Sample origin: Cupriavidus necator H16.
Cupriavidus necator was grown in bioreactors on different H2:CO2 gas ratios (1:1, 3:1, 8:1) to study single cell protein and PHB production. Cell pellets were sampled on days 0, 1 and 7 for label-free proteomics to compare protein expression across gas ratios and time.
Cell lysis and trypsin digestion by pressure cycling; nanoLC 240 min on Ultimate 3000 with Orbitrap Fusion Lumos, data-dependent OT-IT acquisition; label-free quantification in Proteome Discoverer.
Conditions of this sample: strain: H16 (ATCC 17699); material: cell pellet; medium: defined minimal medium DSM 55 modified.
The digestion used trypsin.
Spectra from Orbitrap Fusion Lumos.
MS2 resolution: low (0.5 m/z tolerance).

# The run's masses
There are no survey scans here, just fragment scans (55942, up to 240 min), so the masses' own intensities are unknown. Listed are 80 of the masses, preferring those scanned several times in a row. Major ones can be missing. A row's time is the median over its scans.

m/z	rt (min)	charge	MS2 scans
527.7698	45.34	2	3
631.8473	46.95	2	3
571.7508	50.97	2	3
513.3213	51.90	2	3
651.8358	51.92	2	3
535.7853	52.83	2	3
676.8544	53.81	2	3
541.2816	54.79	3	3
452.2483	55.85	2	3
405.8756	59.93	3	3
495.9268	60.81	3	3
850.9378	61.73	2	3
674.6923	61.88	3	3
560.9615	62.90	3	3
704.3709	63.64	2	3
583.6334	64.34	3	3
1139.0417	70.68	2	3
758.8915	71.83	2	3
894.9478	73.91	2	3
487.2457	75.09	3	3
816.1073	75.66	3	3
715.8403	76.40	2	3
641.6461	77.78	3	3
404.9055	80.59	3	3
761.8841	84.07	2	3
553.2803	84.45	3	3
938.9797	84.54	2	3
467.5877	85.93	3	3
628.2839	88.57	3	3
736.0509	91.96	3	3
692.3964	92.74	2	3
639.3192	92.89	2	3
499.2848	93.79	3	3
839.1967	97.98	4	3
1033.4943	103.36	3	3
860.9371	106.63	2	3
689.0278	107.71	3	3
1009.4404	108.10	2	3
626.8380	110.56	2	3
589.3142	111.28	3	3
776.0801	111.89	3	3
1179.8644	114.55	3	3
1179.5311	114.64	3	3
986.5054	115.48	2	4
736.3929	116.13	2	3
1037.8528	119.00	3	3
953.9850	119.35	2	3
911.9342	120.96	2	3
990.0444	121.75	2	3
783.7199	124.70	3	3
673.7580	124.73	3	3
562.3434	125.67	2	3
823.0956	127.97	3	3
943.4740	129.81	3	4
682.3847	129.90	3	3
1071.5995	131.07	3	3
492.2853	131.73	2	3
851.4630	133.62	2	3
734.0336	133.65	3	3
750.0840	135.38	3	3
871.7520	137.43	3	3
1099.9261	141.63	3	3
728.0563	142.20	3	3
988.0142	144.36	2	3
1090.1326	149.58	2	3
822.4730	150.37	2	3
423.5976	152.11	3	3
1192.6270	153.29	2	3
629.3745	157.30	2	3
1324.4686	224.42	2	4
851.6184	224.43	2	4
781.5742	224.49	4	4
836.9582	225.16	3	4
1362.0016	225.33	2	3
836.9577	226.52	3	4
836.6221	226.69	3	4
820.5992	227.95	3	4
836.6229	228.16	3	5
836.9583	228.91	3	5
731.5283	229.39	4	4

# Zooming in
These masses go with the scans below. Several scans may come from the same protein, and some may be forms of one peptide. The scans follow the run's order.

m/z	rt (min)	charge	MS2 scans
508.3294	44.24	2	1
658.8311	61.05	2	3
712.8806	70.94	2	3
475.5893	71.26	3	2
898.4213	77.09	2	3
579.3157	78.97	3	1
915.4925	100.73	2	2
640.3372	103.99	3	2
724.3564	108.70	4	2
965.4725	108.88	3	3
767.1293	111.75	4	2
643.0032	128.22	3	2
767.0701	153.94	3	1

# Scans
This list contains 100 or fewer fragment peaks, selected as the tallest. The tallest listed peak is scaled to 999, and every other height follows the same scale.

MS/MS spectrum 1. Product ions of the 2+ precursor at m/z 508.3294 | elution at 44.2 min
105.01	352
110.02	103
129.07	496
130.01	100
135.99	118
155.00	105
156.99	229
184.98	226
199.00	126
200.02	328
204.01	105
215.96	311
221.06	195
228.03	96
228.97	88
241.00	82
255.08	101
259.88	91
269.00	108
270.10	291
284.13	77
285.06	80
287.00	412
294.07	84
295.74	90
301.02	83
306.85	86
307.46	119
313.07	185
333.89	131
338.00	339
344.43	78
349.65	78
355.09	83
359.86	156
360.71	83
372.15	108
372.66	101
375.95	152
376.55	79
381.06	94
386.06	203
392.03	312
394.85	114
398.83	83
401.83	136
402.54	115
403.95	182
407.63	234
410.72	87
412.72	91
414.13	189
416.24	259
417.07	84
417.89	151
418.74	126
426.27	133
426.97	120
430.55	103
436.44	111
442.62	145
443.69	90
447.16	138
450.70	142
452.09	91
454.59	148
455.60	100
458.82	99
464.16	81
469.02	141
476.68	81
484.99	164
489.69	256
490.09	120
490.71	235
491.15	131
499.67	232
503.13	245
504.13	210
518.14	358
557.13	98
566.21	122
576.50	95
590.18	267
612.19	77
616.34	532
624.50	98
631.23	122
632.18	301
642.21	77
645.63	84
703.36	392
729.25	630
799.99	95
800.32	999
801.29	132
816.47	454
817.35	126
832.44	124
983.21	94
Proposed peptide: AKIIVVTSGK
Assignment confidence: very high
Source protein: Septum site-determining protein MinD (minD, Q0KFI4)
Fragment ions: 129.07 is y1-H2O, 200.02 is b2, 204.01 is y2, 285.06 is a3, 295.74 is y6^2, 313.07 is b3, 392.03 is y4, 426.27 is b4, 491.15 is y5, 590.18 is y6, 703.36 is y7, 816.47 is y8, 817.35 is y8 iso1

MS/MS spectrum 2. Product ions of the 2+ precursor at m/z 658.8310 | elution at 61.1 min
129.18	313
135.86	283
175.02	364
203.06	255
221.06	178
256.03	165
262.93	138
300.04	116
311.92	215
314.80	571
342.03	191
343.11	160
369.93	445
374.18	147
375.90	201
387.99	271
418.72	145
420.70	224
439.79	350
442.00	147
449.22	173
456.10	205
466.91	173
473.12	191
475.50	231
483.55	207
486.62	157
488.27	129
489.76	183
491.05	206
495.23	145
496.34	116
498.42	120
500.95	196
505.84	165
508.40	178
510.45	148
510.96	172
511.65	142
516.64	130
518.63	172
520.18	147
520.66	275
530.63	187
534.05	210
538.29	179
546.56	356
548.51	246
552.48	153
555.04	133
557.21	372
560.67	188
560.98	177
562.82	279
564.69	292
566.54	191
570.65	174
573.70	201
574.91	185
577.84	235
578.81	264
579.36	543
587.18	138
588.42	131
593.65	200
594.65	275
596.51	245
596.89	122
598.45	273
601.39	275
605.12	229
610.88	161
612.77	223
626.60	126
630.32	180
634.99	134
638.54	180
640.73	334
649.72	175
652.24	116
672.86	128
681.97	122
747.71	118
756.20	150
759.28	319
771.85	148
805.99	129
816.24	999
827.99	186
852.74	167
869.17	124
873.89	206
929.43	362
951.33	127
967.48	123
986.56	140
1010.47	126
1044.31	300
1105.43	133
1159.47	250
Proposed peptide: AGSGDIGSAINGAAR
Assignment confidence: very high
Source protein: Aerobic-type carbon monoxide dehydrogenase homolog, large subunit (coxL2, Q0KDS2)
Fragment ions: 129.18 is b2, 175.02 is y1, 369.93 is b5-H2O, 374.18 is y4, 387.99 is b5, 473.12 is a6, 488.27 is y5, 500.95 is b6, 601.39 is y6, 649.72 is precursor-H2O^2, 759.28 is y8, 816.24 is y9, 929.43 is y10, 1044.31 is y11

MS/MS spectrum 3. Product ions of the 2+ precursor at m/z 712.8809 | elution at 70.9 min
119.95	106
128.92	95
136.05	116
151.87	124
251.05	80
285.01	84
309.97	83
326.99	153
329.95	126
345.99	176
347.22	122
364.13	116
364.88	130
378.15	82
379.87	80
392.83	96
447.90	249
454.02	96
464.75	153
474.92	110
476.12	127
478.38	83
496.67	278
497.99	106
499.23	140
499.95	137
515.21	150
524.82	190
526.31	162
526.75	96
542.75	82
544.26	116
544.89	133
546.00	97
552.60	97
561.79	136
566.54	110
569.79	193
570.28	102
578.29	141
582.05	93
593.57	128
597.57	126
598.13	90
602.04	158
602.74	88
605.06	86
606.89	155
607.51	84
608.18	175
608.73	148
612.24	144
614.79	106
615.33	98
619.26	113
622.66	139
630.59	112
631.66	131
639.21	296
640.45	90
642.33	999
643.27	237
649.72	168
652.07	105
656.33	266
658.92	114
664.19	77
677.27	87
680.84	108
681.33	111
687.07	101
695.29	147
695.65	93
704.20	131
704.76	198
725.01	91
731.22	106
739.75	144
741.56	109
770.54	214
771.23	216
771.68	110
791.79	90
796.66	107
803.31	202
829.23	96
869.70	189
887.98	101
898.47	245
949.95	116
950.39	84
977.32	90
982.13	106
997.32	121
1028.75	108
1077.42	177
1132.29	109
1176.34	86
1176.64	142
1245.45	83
Proposed peptide: FTDYQKPGLLSR
Assignment confidence: very high
Source protein: Septum site-determining protein MinD (minD, Q0KFI4)
Fragment ions: 136.05 is immonium Y, 345.99 is b3-H2O, 364.13 is b3, 499.23 is a4, 642.33 is y6, 643.27 is y6 iso1, 770.54 is y7, 898.47 is y8, 1176.64 is y10

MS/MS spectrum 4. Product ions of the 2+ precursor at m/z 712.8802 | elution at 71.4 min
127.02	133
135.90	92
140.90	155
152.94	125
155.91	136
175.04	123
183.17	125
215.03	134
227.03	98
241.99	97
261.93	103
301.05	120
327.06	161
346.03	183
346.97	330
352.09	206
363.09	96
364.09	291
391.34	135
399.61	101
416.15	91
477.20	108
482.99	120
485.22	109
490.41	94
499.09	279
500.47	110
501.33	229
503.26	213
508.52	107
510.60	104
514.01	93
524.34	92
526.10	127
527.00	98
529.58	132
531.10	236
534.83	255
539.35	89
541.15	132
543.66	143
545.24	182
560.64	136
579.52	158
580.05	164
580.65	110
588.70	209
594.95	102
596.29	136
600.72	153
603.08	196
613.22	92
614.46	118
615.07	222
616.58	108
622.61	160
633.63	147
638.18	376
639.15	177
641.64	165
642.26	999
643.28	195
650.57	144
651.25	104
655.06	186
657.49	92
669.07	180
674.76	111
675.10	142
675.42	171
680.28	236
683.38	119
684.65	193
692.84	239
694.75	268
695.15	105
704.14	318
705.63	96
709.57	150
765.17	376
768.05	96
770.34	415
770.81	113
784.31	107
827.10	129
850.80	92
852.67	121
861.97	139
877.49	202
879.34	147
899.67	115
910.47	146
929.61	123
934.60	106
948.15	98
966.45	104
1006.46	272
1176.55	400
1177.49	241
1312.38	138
The same precursor as scan 3. Recurring here: scan 3's b3, y6, y7 and y10.
Proposed peptide: FTDYQKPGLLSR
Assignment confidence: very high
Source protein: Septum site-determining protein MinD (minD, Q0KFI4)
Fragment ions: 135.90 is immonium Y, 175.04 is y1, 261.93 is y2, 346.03 is b3-H2O, 364.09 is b3, 499.09 is a4, 545.24 is y5, 638.18 is b5-NH3, 639.15 is b5-NH3 iso1, 642.26 is y6, 643.28 is y6 iso1, 655.06 is b5, 704.14 is precursor-H2O^2, 765.17 is b6-H2O, 770.34 is y7, 1176.55 is y10, 1177.49 is y10 iso1

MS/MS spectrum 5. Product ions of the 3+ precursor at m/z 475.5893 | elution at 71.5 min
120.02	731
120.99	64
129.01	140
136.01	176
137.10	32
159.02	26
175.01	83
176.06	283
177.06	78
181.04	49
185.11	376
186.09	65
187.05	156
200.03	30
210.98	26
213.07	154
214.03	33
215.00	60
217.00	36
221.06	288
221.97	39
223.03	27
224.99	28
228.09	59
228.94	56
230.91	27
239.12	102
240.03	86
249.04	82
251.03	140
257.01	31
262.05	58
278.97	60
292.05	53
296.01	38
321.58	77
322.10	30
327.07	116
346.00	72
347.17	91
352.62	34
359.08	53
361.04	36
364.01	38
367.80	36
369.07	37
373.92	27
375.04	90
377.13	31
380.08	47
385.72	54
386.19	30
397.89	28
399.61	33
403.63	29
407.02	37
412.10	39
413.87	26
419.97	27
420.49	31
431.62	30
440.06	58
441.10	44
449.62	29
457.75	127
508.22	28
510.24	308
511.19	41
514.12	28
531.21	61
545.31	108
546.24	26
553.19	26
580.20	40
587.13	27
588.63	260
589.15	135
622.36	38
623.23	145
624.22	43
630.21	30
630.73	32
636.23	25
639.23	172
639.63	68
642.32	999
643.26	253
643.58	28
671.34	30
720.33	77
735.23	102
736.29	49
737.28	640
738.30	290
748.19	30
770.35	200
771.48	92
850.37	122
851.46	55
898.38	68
Same neutral mass as scan 4, in a different charge state and at about the same time. Shared peaks include scan 4's b3, y1, y2, y5, y6 and y7.
Proposed peptide: FTDYQKPGLLSR
Assignment confidence: very high
Source protein: Septum site-determining protein MinD (minD, Q0KFI4)
Fragment ions: 120.02 is immonium F, 136.01 is immonium Y, 175.01 is y1, 221.06 is a2, 249.04 is b2, 262.05 is y2, 364.01 is b3, 375.04 is y3, 545.31 is y5, 546.24 is y5 iso1, 588.63 is y10^2, 639.23 is y11^2, 642.32 is y6, 643.26 is y6 iso1, 770.35 is y7, 771.48 is y7 iso1

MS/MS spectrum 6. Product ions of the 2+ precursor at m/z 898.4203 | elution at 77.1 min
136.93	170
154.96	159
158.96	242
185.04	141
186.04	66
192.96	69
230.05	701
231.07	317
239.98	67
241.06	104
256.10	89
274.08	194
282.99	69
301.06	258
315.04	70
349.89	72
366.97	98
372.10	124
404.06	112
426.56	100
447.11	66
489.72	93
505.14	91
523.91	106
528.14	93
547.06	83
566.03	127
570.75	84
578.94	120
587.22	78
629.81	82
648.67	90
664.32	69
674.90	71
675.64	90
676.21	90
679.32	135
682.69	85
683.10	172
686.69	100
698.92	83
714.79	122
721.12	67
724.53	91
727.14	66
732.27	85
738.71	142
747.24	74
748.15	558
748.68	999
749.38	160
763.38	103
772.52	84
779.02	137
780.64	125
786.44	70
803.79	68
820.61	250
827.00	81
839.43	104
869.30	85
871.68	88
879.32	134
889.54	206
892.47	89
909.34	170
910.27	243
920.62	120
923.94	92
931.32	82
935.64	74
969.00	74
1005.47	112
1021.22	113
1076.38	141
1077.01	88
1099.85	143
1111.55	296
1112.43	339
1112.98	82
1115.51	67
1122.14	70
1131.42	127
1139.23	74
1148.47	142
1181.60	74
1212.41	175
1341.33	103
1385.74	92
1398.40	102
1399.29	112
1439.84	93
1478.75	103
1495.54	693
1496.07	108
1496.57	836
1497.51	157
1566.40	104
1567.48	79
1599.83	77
Proposed peptide: SAAAPGETSDETLYEVR
Assignment confidence: very high
Source protein: Polyferredoxin (ccoG, Q0K9B0)
Fragment ions: 158.96 is b2, 230.05 is b3, 256.10 is y2-H2O, 274.08 is y2, 282.99 is b4-H2O, 301.06 is b4, 679.32 is y5, 748.68 is y13^2, 869.30 is b10-H2O, 889.54 is precursor-H2O^2, 909.34 is y7, 1111.55 is y9, 1212.41 is y10 or b13-H2O, 1398.40 is y12, 1399.29 is y12 iso1, 1495.54 is y13

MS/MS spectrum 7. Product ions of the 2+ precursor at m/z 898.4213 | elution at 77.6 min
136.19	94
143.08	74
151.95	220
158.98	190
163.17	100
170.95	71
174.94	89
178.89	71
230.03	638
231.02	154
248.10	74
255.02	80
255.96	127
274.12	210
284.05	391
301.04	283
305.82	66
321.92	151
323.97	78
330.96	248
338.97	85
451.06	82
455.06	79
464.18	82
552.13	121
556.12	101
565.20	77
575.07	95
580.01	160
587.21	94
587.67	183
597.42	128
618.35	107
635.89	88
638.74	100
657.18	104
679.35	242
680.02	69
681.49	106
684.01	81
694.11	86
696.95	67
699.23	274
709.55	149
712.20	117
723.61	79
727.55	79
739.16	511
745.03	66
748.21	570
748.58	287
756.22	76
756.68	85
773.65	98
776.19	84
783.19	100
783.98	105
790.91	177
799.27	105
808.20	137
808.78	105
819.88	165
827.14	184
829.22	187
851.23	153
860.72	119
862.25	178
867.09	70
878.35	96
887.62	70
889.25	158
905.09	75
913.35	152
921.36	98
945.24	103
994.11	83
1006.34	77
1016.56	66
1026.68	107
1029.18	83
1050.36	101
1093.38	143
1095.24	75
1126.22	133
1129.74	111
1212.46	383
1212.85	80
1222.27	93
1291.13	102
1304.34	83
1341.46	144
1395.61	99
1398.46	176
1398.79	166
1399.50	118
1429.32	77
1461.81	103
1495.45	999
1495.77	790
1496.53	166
The same precursor as scan 6. Recurring here: that scan's b2, b3, b4, y2, y5, y12, y13 and y13^2.
Proposed peptide: SAAAPGETSDETLYEVR
Assignment confidence: very high
Source protein: Polyferredoxin (ccoG, Q0K9B0)
Fragment ions: 158.98 is b2, 174.94 is y1, 230.03 is b3, 274.12 is y2, 301.04 is b4, 455.06 is b6, 556.12 is a7 or y9^2, 679.35 is y5, 748.21 is y13^2, 783.98 is y14^2, 889.25 is precursor-H2O^2, 1006.34 is y8-H2O, 1212.46 is y10, 1341.46 is y11, 1398.46 is y12, 1495.45 is y13

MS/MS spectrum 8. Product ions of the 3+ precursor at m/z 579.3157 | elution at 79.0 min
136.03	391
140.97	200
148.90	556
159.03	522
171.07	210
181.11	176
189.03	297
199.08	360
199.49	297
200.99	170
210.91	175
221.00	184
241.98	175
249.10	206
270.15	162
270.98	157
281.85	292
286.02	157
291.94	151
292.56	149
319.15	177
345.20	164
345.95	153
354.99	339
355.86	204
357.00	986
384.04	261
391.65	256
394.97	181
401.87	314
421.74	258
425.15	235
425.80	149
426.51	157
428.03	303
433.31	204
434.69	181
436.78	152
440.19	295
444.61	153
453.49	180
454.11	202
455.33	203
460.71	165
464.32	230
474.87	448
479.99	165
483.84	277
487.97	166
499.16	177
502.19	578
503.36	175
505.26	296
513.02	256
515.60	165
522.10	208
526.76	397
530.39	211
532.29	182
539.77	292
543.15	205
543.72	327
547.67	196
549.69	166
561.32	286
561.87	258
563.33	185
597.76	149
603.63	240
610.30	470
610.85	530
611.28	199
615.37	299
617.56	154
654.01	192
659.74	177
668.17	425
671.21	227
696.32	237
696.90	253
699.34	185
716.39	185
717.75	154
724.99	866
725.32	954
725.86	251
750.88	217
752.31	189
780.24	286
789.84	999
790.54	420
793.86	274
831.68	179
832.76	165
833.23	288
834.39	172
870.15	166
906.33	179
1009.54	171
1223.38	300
Proposed peptide: ASEGGDPIKEHLLITR
Assignment confidence: very high
Source protein: Septum site-determining protein MinD (minD, Q0KFI4)
Fragment ions: 140.97 is b2-H2O, 159.03 is b2, 345.20 is b4, 354.99 is b8-H2O^2, 384.04 is b5-H2O, 428.03 is b9^2, 483.84 is b10-H2O^2 or y13^3, 499.16 is b6-H2O, 502.19 is y4, 503.36 is y4 iso1, 505.26 is y8^2, 526.76 is y14^3, 561.32 is b11^2, 610.85 is y10^2, 615.37 is y5, 668.17 is y11^2, 696.32 is y12^2, 725.32 is y13^2, 752.31 is y6, 789.84 is y14^2, 1009.54 is y8

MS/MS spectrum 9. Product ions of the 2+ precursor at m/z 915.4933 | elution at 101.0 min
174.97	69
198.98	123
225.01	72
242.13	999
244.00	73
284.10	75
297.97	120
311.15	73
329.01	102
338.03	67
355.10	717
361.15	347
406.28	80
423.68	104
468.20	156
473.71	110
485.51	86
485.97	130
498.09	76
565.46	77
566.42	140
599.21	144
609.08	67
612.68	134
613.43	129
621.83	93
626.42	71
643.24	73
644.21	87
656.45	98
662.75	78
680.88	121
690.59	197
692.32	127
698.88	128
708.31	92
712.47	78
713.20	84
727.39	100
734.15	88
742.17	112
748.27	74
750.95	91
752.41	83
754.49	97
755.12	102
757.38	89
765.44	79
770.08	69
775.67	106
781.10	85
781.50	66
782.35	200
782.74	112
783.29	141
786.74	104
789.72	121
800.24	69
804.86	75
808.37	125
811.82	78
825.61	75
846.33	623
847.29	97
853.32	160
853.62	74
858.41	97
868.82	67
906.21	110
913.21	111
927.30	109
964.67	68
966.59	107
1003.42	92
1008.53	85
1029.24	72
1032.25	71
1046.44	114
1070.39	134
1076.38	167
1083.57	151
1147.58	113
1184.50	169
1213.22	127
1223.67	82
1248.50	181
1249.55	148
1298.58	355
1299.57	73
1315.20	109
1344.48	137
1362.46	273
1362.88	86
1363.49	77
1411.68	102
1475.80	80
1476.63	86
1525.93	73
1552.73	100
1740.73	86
Proposed peptide: LQLINTTEAPM(ox)QISVR
Assignment confidence: very high
Source protein: Polyferredoxin (ccoG, Q0K9B0)
Fragment ions: 174.97 is y1, 225.01 is b2-NH3, 242.13 is b2, 338.03 is b3-NH3, 355.10 is b3, 361.15 is y3, 468.20 is b4, 846.33 is y7, 847.29 is y7 iso1, 1046.44 is y9, 1147.58 is y10, 1248.50 is y11, 1249.55 is y11 iso1, 1362.46 is y12

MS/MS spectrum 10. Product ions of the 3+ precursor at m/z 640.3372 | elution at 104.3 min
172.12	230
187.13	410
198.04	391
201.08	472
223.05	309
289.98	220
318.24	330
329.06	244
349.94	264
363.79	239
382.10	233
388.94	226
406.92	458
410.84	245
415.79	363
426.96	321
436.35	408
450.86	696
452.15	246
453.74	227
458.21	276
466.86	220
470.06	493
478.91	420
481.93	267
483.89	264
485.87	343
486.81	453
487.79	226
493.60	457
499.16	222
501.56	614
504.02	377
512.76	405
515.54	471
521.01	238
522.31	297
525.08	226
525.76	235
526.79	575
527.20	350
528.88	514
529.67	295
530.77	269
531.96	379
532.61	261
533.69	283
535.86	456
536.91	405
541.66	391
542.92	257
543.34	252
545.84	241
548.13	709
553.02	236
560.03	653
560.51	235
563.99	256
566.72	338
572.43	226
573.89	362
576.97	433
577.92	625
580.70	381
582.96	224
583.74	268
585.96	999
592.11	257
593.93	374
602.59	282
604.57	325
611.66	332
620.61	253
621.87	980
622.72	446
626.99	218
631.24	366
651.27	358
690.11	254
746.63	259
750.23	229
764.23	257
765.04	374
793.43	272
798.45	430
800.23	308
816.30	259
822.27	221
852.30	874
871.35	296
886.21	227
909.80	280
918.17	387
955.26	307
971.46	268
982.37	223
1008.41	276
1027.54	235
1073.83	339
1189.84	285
Proposed peptide: not identified

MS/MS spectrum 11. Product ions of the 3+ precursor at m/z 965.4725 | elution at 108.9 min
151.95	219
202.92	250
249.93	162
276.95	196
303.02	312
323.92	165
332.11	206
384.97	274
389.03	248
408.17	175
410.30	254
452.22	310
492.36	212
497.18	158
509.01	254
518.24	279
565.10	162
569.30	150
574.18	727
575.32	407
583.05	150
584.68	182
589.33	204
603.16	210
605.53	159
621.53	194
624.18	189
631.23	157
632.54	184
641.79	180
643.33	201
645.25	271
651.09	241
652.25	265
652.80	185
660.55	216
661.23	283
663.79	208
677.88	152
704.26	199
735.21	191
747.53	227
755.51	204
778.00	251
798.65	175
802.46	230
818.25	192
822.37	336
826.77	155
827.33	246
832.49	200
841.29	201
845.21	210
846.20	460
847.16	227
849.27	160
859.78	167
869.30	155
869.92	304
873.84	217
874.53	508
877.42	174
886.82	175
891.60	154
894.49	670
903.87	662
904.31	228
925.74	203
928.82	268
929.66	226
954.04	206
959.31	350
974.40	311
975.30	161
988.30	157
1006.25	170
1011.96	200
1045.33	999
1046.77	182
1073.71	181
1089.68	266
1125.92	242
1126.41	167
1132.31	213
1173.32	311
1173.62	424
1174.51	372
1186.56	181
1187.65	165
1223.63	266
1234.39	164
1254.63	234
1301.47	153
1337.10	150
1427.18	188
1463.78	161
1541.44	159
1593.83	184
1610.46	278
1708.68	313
Proposed peptide: ADSDELKNLTVEYDKQAESLAPTSNR
Assignment confidence: very high
Source protein: Polyferredoxin (ccoG, Q0K9B0)
Fragment ions: 389.03 is b4, 518.24 is b5, 574.18 is y5, 631.23 is b6, 645.25 is y6, 755.51 is y20^3, 827.33 is y8-H2O, 845.21 is y8, 874.53 is y23^3, 904.31 is y16^2, 925.74 is b16^2, 959.31 is precursor-H2O^3, 974.40 is y9, 975.30 is y9 iso1, 1011.96 is y18^2, 1045.33 is y10, 1125.92 is b20^2, 1173.62 is y11, 1174.51 is y11 iso1, 1186.56 is b11, 1187.65 is b11 iso1, 1301.47 is y12, 1593.83 is b14, 1708.68 is y15

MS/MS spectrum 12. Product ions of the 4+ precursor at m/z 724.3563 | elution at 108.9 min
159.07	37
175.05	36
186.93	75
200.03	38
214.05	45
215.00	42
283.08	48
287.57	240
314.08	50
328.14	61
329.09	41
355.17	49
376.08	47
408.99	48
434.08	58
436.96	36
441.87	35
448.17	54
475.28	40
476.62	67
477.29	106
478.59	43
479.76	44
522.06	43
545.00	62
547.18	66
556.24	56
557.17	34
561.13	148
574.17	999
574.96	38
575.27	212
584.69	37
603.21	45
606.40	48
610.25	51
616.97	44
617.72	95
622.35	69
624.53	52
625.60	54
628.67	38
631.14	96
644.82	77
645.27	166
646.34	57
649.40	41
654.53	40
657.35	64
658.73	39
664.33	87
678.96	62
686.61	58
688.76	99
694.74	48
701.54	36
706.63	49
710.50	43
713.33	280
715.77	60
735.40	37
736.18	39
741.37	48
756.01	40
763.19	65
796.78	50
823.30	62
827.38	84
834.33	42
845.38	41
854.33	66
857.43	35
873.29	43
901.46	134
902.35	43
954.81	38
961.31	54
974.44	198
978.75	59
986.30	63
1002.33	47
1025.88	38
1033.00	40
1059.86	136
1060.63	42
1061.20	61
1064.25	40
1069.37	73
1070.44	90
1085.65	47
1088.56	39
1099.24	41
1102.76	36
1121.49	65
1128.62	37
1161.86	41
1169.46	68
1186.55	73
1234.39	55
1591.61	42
The same neutral mass as scan 11, in a different charge state and at about the same time. Recurring here: that scan's b6, b11, y5, y6 and y9.
Proposed peptide: ADSDELKNLTVEYDKQAESLAPTSNR
Assignment confidence: very high
Source protein: Polyferredoxin (ccoG, Q0K9B0)
Fragment ions: 159.07 is a2, 175.05 is y1, 186.93 is b2, 287.57 is y5^2, 376.08 is y3, 477.29 is y4, 556.24 is y5-H2O, 574.17 is y5, 617.72 is b16^3, 631.14 is b6, 645.27 is y6, 646.34 is y6 iso1, 827.38 is y8-H2O, 873.29 is b8, 901.46 is b25-H2O^3, 974.44 is y9, 986.30 is b9, 1070.44 is b10-NH3, 1186.55 is b11

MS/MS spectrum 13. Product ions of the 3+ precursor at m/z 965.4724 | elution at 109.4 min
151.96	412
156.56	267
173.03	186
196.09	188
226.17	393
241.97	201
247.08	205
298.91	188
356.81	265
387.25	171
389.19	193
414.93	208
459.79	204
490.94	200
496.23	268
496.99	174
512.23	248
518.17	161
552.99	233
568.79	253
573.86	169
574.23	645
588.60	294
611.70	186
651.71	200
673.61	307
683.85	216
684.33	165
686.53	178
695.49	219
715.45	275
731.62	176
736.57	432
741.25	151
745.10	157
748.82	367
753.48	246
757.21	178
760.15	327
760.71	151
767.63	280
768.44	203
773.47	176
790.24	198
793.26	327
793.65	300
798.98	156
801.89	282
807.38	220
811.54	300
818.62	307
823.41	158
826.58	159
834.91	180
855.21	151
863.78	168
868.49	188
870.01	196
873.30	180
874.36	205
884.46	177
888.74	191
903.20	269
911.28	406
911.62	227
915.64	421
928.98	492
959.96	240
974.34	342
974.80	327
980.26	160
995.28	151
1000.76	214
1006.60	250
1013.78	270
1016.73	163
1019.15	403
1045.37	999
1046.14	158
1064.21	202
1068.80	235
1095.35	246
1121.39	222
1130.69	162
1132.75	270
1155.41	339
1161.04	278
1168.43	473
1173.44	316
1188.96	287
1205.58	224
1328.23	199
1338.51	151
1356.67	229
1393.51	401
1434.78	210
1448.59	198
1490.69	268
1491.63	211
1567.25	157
Same precursor as scan 11. Recurring here: scan 11's b5, y5, y9, y10 and y11.
Proposed peptide: ADSDELKNLTVEYDKQAESLAPTSNR
Assignment confidence: high
Source protein: Polyferredoxin (ccoG, Q0K9B0)
Fragment ions: 518.17 is b5, 574.23 is y5, 741.25 is b7-H2O or y7-NH3, 790.24 is y14^2, 793.26 is y21^3, 855.21 is b8-H2O or y15^2, 873.30 is b8, 974.34 is y9, 1045.37 is y10, 1068.80 is b19^2 or y19^2, 1132.75 is y20^2, 1155.41 is y11-H2O, 1161.04 is b21^2, 1168.43 is b11-H2O, 1173.44 is y11, 1188.96 is y21^2

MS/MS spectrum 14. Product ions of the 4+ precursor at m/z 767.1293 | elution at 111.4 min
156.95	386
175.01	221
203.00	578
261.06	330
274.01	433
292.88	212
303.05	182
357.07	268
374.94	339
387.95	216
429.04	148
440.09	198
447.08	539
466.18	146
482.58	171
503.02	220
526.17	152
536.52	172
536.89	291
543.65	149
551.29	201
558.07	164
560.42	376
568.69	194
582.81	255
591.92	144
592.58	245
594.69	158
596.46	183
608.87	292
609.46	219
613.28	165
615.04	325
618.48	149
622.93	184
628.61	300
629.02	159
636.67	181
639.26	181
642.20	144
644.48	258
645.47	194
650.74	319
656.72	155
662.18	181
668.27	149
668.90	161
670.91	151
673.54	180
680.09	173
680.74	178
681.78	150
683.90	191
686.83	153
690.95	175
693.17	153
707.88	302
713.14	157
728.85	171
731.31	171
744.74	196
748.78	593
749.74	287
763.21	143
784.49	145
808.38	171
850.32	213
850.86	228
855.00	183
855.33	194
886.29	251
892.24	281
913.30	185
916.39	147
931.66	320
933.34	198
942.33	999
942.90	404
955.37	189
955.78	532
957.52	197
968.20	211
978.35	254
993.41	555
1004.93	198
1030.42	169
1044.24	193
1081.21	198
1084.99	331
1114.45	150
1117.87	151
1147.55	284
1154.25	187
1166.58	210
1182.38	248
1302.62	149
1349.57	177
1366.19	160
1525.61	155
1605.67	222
Proposed peptide: SDATQGAEHALTPSGYIAEHLQNLNSVGGK
Assignment confidence: very high
Source protein: ATP synthase subunit a (atpB, Q0K5M1)
Fragment ions: 175.01 is a2, 203.00 is b2, 261.06 is y3, 274.01 is b3, 357.07 is b4-H2O, 374.94 is b4, 447.08 is y5, 503.02 is b5, 591.92 is b12^2, 596.46 is y17^3, 628.61 is y18^3, 683.90 is b14^2 or y13^2, 850.32 is b17^2 or y16^2, 855.33 is y25^3, 916.39 is y9, 931.66 is y27^3, 942.33 is y18^2, 968.20 is b10, 993.41 is y19^2 or y29^3, 1084.99 is y21^2, 1166.58 is y11, 1182.38 is b12, 1349.57 is y13-NH3 or b14-NH3

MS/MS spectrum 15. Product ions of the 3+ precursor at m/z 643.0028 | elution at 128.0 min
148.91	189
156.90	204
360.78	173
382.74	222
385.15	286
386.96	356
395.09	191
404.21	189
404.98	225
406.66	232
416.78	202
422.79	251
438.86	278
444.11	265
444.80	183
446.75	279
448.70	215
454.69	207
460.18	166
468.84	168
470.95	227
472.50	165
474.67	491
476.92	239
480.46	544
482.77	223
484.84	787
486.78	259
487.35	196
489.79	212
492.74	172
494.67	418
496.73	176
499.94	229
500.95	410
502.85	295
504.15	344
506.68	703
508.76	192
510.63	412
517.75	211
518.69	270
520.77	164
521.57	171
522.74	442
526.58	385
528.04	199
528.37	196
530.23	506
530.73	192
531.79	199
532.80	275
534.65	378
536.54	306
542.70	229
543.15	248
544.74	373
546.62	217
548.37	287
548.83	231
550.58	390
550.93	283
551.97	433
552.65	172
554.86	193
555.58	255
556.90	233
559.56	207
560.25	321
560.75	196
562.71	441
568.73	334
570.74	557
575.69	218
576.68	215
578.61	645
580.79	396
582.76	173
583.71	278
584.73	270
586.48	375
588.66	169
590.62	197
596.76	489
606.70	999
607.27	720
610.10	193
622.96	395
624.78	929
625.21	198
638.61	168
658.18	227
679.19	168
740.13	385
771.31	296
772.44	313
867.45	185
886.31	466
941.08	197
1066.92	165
Proposed peptide: VHGGEM(ox)LSLTDIQEILR
Assignment confidence: high
Source protein: Septum site-determining protein MinD (minD, Q0KFI4)
Fragment ions: 470.95 is b9^2, 494.67 is y8^2, 530.23 is y4, 550.58 is y9^2, 578.61 is b11^2, 658.18 is y5, 740.13 is b7, 771.31 is y6, 886.31 is y7

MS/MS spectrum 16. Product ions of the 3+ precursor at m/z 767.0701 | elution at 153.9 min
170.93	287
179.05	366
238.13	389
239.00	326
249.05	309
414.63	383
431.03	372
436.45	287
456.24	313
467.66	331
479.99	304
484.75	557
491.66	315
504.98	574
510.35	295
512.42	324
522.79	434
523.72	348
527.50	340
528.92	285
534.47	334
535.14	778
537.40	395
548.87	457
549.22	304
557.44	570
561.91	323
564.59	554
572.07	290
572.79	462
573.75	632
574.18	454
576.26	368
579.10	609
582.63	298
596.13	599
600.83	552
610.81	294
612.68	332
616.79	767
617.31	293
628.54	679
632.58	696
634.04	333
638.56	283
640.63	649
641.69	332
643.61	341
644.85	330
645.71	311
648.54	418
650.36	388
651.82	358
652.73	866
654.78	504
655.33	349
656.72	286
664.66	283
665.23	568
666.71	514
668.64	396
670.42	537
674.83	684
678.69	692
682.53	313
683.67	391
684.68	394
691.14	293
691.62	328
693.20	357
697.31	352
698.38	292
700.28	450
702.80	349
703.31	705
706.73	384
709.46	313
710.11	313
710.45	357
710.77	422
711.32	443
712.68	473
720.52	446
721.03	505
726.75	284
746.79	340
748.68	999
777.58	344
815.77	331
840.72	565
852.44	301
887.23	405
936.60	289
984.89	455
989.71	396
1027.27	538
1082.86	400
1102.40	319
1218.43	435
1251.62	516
Proposed peptide: unknown

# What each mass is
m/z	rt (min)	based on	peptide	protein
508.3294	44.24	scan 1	AKIIVVTSGK	minD
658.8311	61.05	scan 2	AGSGDIGSAINGAAR	coxL2
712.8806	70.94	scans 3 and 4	FTDYQKPGLLSR	minD
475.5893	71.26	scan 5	FTDYQKPGLLSR	minD
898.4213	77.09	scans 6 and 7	SAAAPGETSDETLYEVR	ccoG
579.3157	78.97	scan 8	ASEGGDPIKEHLLITR	minD
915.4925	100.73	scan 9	LQLINTTEAPM(ox)QISVR	ccoG
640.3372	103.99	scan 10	unknown	-
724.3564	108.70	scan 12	ADSDELKNLTVEYDKQAESLAPTSNR	ccoG
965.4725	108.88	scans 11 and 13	ADSDELKNLTVEYDKQAESLAPTSNR	ccoG
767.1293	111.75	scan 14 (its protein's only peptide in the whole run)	SDATQGAEHALTPSGYIAEHLQNLNSVGGK	atpB (rests on one peptide)
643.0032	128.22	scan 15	VHGGEM(ox)LSLTDIQEILR	minD
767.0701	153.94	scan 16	unknown	-

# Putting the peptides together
- Scans 1, 3, 4, 5, 8 and 15: 4 peptides of Septum site-determining protein MinD (minD, Q0KFI4). These scans cover residues 2-11, 167-182, 188-204 and 255-266 of its 271 residues.
- Scans 6, 7, 9, 11, 12 and 13: 3 peptides of Polyferredoxin (ccoG, Q0K9B0). These scans cover residues 20-36 and 403-444 of its 492 residues.